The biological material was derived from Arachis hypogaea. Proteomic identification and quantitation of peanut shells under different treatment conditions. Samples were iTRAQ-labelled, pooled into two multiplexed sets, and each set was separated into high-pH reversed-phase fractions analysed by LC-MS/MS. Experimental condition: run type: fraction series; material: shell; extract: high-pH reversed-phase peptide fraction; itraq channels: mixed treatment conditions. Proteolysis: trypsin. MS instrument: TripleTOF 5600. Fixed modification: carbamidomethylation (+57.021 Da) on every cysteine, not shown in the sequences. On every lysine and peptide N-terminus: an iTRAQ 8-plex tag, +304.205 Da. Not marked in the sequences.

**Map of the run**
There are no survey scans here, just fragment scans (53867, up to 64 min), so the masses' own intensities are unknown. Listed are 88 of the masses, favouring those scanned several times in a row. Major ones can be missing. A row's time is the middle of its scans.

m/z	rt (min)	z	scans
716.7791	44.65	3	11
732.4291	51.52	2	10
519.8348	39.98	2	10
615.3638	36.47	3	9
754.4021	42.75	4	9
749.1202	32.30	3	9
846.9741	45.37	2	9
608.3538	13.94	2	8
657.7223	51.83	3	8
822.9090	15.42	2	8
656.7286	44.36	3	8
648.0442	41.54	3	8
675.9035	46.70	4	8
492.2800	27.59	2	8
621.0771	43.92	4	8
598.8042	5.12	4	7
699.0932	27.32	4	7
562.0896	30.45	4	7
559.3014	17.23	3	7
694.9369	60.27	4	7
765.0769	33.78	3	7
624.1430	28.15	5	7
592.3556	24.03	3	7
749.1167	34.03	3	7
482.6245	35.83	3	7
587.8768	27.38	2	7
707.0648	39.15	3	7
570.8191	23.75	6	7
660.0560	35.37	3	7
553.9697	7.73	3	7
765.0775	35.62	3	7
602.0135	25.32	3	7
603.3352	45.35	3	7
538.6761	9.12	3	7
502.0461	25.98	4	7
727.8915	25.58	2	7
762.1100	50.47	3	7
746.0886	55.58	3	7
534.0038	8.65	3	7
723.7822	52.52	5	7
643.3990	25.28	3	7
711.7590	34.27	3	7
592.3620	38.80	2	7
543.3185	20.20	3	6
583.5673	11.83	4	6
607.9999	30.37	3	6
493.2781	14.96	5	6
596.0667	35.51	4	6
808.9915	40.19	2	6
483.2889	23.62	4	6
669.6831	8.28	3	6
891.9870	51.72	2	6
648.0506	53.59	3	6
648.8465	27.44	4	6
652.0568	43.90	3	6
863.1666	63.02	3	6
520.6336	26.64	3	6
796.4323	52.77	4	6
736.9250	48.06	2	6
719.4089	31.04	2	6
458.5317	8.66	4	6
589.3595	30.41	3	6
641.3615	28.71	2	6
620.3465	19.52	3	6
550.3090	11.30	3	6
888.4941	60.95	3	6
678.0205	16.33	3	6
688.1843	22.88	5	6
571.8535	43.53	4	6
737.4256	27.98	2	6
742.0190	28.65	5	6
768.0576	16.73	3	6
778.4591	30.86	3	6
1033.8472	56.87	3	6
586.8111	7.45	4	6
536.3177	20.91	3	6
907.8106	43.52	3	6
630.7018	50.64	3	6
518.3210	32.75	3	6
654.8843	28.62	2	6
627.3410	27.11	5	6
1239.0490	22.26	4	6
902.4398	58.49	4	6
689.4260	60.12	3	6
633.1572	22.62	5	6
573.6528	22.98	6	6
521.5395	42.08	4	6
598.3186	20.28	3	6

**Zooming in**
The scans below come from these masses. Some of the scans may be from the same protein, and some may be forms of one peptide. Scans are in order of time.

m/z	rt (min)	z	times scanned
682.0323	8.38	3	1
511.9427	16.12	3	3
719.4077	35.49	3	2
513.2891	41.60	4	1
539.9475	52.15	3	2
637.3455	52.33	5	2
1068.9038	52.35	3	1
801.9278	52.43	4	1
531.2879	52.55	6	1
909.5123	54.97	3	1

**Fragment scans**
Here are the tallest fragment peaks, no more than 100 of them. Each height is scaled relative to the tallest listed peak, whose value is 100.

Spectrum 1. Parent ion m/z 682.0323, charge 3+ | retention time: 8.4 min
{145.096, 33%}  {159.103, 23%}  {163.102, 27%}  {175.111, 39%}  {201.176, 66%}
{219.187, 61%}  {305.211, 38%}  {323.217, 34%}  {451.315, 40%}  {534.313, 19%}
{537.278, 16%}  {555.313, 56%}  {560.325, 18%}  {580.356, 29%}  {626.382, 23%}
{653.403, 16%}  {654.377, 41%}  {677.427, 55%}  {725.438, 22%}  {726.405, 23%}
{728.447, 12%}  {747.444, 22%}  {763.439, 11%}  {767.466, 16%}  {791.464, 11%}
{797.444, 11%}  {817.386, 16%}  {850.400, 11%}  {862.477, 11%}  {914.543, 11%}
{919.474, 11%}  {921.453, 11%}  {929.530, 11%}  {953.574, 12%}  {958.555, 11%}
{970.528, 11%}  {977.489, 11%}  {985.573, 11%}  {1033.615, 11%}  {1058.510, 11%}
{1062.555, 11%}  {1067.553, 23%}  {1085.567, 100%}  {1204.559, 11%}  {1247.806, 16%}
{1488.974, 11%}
Shortlist:
1. SYVATGSDPANPEK [probable, 95%]
Protein: a variant or close relative of Uncharacterized protein (Ahy_B08g094431, A0A444Y8V3)
Fragment ions: 451.32 = y1, 555.31 = b2, 580.36 = y2, 626.38 = a3, 654.38 = b3, 677.43 = y3, 791.46 = y4, 862.48 = y5, 970.53 = b7, 1067.55 = b8-H2O, 1085.57 = b8

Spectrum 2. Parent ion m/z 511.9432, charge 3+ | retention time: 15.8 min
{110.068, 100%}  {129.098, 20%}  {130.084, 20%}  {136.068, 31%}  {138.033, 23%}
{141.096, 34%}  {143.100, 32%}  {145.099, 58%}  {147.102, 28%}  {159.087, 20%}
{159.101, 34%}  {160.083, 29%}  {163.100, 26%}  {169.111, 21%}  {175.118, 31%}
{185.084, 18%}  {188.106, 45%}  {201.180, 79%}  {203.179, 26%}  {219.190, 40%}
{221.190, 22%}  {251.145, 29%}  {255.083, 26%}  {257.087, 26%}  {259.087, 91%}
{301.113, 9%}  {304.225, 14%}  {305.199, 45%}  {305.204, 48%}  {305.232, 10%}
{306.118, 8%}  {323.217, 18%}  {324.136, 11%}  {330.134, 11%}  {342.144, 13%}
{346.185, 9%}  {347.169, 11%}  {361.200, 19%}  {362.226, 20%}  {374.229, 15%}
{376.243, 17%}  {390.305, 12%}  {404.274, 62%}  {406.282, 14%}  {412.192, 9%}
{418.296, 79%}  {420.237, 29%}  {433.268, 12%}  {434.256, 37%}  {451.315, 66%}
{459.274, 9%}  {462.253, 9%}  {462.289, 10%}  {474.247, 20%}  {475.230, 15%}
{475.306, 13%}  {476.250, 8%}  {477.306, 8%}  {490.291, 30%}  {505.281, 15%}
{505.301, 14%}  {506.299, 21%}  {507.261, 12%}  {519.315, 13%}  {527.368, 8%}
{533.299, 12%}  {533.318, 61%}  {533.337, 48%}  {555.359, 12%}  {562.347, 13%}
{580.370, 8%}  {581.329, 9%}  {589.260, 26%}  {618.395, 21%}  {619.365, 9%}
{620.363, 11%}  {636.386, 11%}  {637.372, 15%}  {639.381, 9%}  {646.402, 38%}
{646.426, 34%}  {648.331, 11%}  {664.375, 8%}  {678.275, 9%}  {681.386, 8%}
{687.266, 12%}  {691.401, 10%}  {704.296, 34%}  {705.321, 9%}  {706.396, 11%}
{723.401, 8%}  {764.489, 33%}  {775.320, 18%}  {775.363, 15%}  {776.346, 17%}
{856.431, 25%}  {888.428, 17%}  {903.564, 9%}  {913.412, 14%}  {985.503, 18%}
Shortlist:
1. VEIIAN[Deamidated]DQGNR [possible, 55%]
2. VEIIANDQGN[Deamidated]R [unlikely, 30%]
Protein: Heat shock cognate 70 kDa protein (Ahy_A04g017187, A0A445DA98)
Fragment ions under the best match: 175.12 = y1, 346.19 = y3, 404.27 = b1, 474.25 = y4, 533.32 = b2, 589.26 = y5, 646.40 = b3, 687.27 = y6-NH3, 704.30 = y6, 775.32 = y7, 888.43 = y8

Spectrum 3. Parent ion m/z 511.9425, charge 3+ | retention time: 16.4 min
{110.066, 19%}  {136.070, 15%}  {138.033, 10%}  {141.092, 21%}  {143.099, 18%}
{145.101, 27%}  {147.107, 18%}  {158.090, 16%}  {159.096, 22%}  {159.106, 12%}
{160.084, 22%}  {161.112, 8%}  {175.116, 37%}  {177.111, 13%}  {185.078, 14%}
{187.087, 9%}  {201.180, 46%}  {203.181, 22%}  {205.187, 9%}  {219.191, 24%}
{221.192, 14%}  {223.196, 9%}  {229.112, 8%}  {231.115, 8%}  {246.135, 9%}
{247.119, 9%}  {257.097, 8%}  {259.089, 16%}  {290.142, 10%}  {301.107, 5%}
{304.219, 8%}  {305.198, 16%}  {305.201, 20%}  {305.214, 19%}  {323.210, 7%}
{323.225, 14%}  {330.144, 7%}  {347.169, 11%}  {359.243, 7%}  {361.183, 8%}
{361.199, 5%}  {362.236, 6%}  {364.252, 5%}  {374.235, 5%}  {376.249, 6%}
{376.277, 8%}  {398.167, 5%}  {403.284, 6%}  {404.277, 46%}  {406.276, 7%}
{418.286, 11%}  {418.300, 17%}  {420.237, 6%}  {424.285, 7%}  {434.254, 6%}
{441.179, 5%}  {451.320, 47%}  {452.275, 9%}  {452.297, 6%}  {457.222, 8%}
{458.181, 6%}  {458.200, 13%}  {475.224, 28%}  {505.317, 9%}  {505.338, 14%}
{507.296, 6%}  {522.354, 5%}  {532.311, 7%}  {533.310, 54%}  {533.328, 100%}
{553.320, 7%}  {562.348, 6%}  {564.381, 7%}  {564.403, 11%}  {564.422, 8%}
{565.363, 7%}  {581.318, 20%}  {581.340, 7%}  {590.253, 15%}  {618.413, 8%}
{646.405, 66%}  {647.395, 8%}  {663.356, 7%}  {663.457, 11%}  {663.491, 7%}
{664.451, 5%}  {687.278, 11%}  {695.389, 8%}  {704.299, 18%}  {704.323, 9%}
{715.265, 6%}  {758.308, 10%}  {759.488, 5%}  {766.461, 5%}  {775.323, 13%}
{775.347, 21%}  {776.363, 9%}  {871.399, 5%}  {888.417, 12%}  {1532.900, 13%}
Shortlist:
1. VEIIANDQGN[Deamidated]R [confident, 99%]
Protein: Heat shock cognate 70 kDa protein (Ahy_A04g017187, A0A445DA98)
Fragment ions: 158.09 = y1-NH3, 175.12 = y1, 290.14 = y2, 330.14 = y3-NH3, 347.17 = y3, 404.28 = b1, 458.20 = y4-NH3, 475.22 = y4, 505.34 = a2, 533.33 = b2, 590.25 = y5, 618.41 = a3, 646.41 = b3, 687.28 = y6-NH3, 704.30 = y6, 758.31 = y7-NH3, 759.49 = b4, 775.32 = y7, 871.40 = y8-NH3, 888.42 = y8

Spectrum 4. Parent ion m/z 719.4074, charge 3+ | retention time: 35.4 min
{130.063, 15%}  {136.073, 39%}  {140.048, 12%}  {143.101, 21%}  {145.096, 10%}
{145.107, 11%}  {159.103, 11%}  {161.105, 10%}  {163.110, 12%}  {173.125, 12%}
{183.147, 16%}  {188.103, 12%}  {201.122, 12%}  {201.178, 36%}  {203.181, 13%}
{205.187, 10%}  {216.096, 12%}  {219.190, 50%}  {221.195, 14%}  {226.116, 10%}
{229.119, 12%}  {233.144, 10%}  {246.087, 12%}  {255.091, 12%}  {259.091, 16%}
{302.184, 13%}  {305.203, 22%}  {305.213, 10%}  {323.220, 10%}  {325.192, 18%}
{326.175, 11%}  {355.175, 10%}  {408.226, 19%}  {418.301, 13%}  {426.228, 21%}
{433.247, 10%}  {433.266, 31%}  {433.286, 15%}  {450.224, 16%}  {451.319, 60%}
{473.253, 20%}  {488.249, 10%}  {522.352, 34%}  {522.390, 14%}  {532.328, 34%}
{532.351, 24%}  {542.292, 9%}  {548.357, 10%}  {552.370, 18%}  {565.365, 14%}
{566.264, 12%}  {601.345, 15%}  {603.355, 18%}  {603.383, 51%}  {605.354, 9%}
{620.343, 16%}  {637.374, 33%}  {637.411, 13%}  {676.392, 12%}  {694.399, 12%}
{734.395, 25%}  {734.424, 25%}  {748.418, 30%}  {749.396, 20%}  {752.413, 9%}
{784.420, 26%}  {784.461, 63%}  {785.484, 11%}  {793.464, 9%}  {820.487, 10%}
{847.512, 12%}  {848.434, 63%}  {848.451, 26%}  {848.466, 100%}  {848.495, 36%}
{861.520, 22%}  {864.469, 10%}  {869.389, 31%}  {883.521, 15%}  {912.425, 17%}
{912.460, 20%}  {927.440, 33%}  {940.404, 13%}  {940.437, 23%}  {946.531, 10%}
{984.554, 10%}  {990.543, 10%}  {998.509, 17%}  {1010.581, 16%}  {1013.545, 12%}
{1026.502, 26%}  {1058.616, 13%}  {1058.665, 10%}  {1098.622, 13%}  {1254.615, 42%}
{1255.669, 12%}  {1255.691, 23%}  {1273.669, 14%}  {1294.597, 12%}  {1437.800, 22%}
Shortlist:
1. QVAMNPINTVFDAK [confident, 99%]
Protein: Heat shock cognate 70 kDa protein (Ahy_A04g017187, A0A445DA98)
Fragment ions: 305.21 = tag ion, 433.27 = b1, 451.32 = y1, 522.35 = y2, 542.29 = y12^3+, 603.38 = b3, 637.37 = y3, 734.42 = b4, 784.46 = y4, 848.47 = b5, 883.52 = y5, 984.55 = y6, 1058.62 = b7, 1098.62 = y7, 1255.67 = b9-H2O, 1273.67 = b9

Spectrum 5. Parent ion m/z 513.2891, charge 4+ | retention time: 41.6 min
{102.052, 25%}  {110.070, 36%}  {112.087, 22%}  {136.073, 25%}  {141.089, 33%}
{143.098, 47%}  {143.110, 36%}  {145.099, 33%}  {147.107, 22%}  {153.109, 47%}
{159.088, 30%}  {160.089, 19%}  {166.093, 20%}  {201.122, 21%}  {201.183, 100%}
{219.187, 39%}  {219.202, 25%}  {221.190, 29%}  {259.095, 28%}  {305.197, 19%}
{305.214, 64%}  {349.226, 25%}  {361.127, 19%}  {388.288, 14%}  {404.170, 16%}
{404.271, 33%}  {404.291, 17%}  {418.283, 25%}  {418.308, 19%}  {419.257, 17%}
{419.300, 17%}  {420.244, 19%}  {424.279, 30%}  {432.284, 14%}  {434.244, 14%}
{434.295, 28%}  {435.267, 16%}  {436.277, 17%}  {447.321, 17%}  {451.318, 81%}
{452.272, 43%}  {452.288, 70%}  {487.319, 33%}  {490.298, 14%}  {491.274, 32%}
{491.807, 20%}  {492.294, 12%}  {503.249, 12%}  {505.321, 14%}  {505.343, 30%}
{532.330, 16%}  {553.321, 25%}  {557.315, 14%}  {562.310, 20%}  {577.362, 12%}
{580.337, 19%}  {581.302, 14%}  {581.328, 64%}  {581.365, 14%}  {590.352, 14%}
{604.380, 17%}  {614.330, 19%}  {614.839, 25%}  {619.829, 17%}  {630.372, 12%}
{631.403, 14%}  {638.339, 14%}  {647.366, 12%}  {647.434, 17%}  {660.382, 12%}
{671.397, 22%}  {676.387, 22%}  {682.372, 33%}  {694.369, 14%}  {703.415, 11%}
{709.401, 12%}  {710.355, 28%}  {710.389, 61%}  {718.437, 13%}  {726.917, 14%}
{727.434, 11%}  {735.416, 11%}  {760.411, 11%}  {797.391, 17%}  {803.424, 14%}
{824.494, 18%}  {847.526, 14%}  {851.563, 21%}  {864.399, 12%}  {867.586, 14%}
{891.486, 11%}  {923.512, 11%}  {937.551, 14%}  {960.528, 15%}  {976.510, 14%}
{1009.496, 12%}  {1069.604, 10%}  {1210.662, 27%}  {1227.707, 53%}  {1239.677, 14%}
Shortlist:
1. FEELNMDLFRK [confident, 99%]
Protein: Heat shock cognate 70 kDa protein (Ahy_A04g017187, A0A445DA98)
Fragment ions: 112.09 = R-NH3 immonium, 305.21 = tag ion, 424.28 = a1, 434.30 = y4^2+, 451.32 = y1, 452.29 = b1, 491.81 = y5^2+, 553.32 = a2, 557.32 = y6^2+, 581.33 = b2, 682.37 = a3, 710.36 = b3, 735.42 = y9^2+, 867.59 = y4, 1210.66 = y7-NH3, 1227.71 = y7

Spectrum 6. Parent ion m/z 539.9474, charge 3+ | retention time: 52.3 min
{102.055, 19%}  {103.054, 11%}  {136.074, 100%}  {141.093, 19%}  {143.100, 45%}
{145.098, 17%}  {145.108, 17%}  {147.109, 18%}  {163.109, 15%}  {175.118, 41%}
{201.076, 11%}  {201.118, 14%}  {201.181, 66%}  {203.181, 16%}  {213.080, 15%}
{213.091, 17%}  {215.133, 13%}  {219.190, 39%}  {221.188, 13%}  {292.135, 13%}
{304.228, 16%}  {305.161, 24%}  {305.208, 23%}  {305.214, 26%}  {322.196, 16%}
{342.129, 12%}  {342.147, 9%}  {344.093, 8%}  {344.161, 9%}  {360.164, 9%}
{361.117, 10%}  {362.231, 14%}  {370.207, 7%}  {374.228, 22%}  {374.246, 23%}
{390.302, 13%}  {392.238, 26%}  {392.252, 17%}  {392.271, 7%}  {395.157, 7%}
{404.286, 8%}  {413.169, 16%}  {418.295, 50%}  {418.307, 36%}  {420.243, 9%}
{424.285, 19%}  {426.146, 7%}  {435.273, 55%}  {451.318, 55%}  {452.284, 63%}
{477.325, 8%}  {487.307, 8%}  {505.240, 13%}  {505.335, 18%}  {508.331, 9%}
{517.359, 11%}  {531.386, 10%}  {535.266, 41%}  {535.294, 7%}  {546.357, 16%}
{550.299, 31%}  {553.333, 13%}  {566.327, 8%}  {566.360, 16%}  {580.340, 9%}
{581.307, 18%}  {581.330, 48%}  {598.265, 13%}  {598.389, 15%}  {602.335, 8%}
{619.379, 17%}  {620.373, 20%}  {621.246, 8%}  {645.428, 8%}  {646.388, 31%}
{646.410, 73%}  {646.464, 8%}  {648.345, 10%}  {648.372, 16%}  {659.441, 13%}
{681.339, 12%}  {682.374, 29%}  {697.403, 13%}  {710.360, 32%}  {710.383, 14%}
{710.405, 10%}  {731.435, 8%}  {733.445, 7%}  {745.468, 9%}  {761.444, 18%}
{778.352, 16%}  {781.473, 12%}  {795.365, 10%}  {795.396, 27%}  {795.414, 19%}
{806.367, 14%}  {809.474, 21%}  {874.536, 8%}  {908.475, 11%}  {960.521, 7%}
Relative to scan 5, the neutral mass is about 432.31 Da lighter. Shared peaks include that scan's b1, b2 and b3. Moved by the same mass: scan 5's y4 to 435.27 (y3 here), y7 to 795.40 (y6 here).
Shortlist:
1. FEELNMDLFR [confident, 99%]
Protein: Heat shock cognate 70 kDa protein (Ahy_A04g017187, A0A445DA98)
Fragment ions: 102.06 = E immonium, 175.12 = y1, 305.16 = y2-NH3, 305.21 = tag ion, 361.12 = int NMD, 424.29 = a1, 435.27 = y3, 452.28 = b1, 550.30 = y4, 553.33 = a2, 581.33 = b2, 681.34 = y5, 682.37 = a3, 710.36 = b3, 778.35 = y6-NH3, 795.40 = y6, 908.48 = y7

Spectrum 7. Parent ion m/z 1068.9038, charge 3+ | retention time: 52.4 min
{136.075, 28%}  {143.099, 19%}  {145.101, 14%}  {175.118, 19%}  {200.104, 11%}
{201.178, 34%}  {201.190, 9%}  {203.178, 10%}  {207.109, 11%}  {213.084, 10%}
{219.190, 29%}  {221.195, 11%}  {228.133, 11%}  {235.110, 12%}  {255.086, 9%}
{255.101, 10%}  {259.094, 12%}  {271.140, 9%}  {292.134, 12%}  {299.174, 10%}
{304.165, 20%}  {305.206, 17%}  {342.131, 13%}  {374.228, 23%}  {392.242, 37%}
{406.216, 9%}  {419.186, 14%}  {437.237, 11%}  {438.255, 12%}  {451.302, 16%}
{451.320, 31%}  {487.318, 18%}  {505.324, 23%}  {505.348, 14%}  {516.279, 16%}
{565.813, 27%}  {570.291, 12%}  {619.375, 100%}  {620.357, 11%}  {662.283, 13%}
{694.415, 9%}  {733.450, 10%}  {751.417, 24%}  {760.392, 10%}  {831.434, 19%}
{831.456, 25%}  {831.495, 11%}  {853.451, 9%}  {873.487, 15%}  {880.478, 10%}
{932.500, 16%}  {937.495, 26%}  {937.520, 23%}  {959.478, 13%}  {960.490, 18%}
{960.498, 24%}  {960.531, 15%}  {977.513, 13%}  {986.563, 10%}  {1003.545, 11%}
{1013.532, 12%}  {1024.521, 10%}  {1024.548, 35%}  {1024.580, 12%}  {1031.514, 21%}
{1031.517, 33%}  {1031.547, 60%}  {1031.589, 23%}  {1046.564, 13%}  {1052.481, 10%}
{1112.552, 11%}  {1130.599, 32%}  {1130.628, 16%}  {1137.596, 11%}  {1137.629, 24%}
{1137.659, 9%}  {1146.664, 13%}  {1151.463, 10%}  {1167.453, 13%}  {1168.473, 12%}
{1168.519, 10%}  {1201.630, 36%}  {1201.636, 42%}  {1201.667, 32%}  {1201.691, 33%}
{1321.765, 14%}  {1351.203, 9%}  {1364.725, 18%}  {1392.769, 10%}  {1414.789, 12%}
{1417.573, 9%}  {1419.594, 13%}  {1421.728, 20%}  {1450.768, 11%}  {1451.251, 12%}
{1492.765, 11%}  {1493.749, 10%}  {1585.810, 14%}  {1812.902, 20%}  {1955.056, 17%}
Shortlist: none found

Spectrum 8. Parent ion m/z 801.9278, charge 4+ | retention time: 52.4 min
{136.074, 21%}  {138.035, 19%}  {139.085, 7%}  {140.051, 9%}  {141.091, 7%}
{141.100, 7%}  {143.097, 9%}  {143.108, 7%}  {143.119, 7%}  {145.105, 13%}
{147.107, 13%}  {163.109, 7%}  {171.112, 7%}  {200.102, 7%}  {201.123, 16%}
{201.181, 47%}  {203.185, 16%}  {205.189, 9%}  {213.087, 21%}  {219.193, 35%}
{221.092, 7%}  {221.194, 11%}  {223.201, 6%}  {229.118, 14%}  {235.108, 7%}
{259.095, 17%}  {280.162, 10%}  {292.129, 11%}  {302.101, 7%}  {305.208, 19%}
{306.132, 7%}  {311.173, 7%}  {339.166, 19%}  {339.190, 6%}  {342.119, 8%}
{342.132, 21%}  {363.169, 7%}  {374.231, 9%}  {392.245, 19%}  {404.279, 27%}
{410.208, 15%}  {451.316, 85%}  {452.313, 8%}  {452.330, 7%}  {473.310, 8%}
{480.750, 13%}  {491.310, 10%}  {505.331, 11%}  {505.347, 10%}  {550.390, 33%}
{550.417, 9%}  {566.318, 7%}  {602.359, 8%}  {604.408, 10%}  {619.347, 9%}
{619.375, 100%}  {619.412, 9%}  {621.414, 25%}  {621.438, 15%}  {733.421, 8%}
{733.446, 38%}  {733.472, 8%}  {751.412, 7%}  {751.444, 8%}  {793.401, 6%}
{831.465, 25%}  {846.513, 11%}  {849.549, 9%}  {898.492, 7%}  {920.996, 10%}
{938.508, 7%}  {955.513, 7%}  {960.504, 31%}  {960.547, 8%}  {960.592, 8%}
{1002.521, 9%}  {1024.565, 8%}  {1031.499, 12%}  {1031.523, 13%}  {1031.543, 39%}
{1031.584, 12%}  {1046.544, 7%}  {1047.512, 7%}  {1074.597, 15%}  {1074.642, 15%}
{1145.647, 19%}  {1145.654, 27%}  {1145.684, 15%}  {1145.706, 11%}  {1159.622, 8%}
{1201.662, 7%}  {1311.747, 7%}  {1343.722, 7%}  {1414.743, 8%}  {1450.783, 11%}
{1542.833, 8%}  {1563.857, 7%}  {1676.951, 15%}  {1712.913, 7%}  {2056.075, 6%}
Shortlist:
1. SINPDEAVAYGAAVQAAILSGEGNEK plus a sodium ion in place of a proton (+21.982 Da), site not determined [probable, 90%]
Protein: Heat shock cognate 70 kDa protein (Ahy_A04g017187, A0A445DA98)
Fragment ions: 136.07 = Y immonium, 200.10 = int GAA, 292.13 = int AYG, 342.13 = int PDE, 363.17 = int AYGA, 392.25 = b1, 451.32 = y1, 505.33 = b2, 619.38 = b3, 831.47 = b5, 921.00 = y16^2+, 960.50 = b6, 1002.52 = y17^2+, 1031.52 = b7, 1343.72 = y10, 1414.74 = y11, 1542.83 = y12, 1712.91 = y14

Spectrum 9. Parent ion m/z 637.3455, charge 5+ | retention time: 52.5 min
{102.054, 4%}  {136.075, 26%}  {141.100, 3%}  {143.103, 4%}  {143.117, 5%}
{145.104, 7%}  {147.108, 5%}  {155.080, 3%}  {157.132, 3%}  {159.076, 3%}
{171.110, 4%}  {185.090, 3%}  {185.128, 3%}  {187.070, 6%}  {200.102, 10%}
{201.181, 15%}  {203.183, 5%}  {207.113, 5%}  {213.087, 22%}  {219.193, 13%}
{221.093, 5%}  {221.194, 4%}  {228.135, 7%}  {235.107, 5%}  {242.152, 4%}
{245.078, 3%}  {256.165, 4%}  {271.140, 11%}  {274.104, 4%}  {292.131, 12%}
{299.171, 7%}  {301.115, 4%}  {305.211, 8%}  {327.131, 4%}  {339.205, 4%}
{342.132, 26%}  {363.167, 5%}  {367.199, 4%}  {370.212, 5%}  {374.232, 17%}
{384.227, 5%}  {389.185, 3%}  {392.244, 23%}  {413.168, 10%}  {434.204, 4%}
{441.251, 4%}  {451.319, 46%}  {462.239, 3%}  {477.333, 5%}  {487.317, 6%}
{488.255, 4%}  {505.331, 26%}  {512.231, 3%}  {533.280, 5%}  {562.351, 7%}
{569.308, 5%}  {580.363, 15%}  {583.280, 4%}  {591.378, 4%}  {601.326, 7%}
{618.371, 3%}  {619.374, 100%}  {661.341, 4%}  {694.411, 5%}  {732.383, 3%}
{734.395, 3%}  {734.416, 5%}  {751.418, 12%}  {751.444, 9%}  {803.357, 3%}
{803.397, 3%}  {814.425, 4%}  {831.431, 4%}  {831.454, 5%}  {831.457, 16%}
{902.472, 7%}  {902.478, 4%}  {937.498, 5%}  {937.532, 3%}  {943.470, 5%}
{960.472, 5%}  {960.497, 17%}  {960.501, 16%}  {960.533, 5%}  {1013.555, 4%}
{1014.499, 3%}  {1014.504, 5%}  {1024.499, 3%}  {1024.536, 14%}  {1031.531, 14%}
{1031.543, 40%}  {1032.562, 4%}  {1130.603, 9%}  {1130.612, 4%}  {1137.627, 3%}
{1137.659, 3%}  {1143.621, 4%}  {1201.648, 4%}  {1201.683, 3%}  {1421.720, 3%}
Relative to scan 8, the neutral mass is about 21.99 Da lighter. The peaks in common include that scan's b1, b2, b3, b5, b6, b7 and y1.
Shortlist:
1. SINPDEAVAYGAAVQAAILSGEGNEK [probable, 90%]
2. SINPDEAVAYGAAVQAAILSGEGDQK [unlikely, 5%]
Protein: Heat shock cognate 70 kDa protein (Ahy_A04g017187, A0A445DA98)
Fragment ions under the best match: 136.08 = Y immonium, 157.13 = int AI-CO, 159.08 = int GE-CO, 185.13 = int AI, 187.07 = int GE, 200.10 = int QA, 207.11 = int AY-CO, 213.09 = int PD, 221.09 = int YG, 228.14 = int IN, 235.11 = int AY, 242.15 = int AVA, 245.08 = int DE, 256.17 = int AAI, 271.14 = int QAA, 274.10 = int SGE, 292.13 = int AYG, 299.17 = int AVQ, 301.12 = int EGN, 305.21 = tag ion, 327.13 = int NPD, 342.13 = int PDE, 363.17 = int AYGA, 370.21 = int AAVQ, 384.23 = int QAAI, 392.24 = b1, 413.17 = int PDEA, 451.32 = y1, 477.33 = a2, 487.32 = b2-H2O, 505.33 = b2, 562.35 = y2-H2O, 569.31 = y8^2+, 580.36 = y2, 591.38 = a3, 619.37 = b3, 694.41 = y3, 734.40 = y4-NH3, 751.42 = y4, 814.43 = b5-NH3, 831.45 = b5, 937.50 = y6, 943.47 = b6-NH3, 960.50 = b6, 1014.50 = b7-NH3, 1024.54 = y7, 1031.53 = b7, 1130.60 = b8, 1137.63 = y8, 1201.65 = b9, 1421.72 = b11

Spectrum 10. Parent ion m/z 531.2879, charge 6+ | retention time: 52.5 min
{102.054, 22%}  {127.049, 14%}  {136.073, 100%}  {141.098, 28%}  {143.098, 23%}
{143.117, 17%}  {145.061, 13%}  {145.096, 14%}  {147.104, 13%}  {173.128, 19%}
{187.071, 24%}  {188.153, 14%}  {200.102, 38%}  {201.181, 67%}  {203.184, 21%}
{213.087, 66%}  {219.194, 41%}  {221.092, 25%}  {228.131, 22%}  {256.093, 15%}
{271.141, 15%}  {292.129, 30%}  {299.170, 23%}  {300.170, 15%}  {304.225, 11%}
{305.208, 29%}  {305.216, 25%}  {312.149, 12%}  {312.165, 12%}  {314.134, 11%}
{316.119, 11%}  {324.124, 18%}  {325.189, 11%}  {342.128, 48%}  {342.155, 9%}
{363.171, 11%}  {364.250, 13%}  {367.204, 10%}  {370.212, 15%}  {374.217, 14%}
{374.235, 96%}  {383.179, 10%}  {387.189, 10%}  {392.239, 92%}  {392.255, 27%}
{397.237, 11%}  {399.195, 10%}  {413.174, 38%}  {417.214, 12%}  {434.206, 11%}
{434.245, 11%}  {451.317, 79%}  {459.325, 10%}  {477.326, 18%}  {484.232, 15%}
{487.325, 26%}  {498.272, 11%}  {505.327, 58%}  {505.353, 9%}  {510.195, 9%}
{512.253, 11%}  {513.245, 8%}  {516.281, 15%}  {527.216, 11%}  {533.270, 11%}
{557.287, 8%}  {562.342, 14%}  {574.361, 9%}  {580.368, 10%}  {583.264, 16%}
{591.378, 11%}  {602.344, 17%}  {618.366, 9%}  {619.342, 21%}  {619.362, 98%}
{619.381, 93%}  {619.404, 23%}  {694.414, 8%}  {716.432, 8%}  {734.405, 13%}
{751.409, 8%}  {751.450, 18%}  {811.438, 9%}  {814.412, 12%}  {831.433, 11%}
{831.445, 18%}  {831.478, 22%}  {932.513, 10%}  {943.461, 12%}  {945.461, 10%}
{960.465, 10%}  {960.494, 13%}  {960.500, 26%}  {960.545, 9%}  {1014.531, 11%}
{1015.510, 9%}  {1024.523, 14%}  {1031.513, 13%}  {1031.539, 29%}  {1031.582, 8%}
Shortlist:
1. SINPDEAVAYGAAVQAAILSGEGDQK [possible, 45%]
2. SINPDEAVAYGAAVQAAILSGEGNEK [possible, 40%]
Fragment ions under the best match: 102.05 = E immonium, 136.07 = Y immonium, 200.10 = int GAA, 271.14 = int QAA, 292.13 = int AYG, 299.17 = int AVQ, 325.19 = int INP, 342.13 = int PDE, 364.25 = a1, 367.20 = y4-H2O^2+, 387.19 = int LSGE, 392.24 = b1, 451.32 = y1, 477.33 = a2, 487.33 = b2-H2O, 505.33 = b2, 562.34 = y2-NH3, 591.38 = a3, 602.34 = b3-NH3, 619.38 = b3, 694.41 = y3, 716.43 = b4, 734.41 = y4-NH3, 814.41 = b5-NH3, 831.45 = b5, 943.46 = b6-NH3, 960.49 = b6, 1024.52 = y7, 1031.54 = b7

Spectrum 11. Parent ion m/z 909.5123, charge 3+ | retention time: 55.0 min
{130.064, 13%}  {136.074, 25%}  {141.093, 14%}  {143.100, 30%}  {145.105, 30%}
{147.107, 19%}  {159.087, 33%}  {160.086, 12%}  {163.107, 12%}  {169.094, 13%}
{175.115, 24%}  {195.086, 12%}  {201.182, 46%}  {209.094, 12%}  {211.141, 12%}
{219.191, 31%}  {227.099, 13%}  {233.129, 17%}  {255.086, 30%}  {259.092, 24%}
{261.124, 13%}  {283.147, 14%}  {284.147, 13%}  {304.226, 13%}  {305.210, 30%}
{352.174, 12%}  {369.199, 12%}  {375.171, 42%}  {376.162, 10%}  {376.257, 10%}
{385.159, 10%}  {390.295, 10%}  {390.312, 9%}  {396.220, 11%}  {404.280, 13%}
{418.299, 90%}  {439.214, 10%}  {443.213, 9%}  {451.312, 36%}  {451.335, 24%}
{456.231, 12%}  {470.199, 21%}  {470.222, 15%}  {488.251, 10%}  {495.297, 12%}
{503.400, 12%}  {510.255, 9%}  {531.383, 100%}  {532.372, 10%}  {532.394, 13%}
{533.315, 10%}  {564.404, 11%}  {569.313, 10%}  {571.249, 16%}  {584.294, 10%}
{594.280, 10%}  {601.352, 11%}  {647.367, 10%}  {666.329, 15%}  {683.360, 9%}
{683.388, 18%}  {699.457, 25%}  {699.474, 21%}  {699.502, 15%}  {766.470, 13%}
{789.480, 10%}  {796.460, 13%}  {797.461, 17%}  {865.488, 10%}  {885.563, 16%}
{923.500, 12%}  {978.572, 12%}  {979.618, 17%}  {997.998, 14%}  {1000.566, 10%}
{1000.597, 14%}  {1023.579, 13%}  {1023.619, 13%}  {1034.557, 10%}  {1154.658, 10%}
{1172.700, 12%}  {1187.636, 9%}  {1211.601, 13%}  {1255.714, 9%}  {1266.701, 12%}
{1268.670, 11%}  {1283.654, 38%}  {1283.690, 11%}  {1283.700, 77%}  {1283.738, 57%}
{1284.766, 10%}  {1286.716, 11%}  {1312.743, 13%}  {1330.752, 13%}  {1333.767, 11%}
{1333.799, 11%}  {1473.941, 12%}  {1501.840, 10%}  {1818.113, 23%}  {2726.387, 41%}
Shortlist:
1. LLPAWDTATGIPYNIINLSHGR [confident, 99%]
Protein: alpha-1,2-Mannosidase (Ahy_A09g046753, A0A445BQU4)
Fragment ions: 136.07 = Y immonium, 352.17 = y3-NH3, 369.20 = y3, 390.30 = a1, 418.30 = b1, 456.23 = y4, 488.25 = int IPYN, 531.38 = b2, 569.31 = y5, 571.25 = int PAWDT, 666.33 = y6-NH3, 683.36 = y6, 699.47 = b4, 885.56 = b5, 1000.57 = b6, 1023.58 = y9, 1154.66 = b8-H2O, 1255.71 = b9-H2O, 1283.69 = y11, 1312.74 = b10-H2O, 1330.75 = b10

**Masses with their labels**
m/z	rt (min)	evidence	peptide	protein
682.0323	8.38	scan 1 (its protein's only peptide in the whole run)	SYVATGSDPANPEK	a variant or close relative of Uncharacterized protein (A0A444Y8V3) (rests on one peptide)
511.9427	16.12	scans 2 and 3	VEIIANDQGN[Deamidated]R	Heat shock cognate 70 kDa protein (A0A445DA98)
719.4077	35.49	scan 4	QVAMNPINTVFDAK	Heat shock cognate 70 kDa protein (A0A445DA98)
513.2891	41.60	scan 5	FEELNMDLFRK	Heat shock cognate 70 kDa protein (A0A445DA98)
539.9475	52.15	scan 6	FEELNMDLFR	Heat shock cognate 70 kDa protein (A0A445DA98)
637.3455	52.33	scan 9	SINPDEAVAYGAAVQAAILSGEGNEK	Heat shock cognate 70 kDa protein (A0A445DA98)
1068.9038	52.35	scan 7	not assigned	-
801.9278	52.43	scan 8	SINPDEAVAYGAAVQAAILSGEGNEK with a sodium ion in place of a proton (+21.982 Da); the site is not settled	Heat shock cognate 70 kDa protein (A0A445DA98)
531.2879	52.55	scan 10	SINPDEAVAYGAAVQAAILSGEGDQK (only a guess)	-
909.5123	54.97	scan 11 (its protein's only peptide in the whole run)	LLPAWDTATGIPYNIINLSHGR	alpha-1,2-Mannosidase (A0A445BQU4) (rests on one peptide)

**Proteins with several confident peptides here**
- Scans 2, 3, 4, 5, 6, 8 and 9: 5 peptides of Heat shock cognate 70 kDa protein (Ahy_A04g017187, A0A445DA98). These scans cover residues 29-39, 61-74, 308-318 and 368-393 of its 604 residues.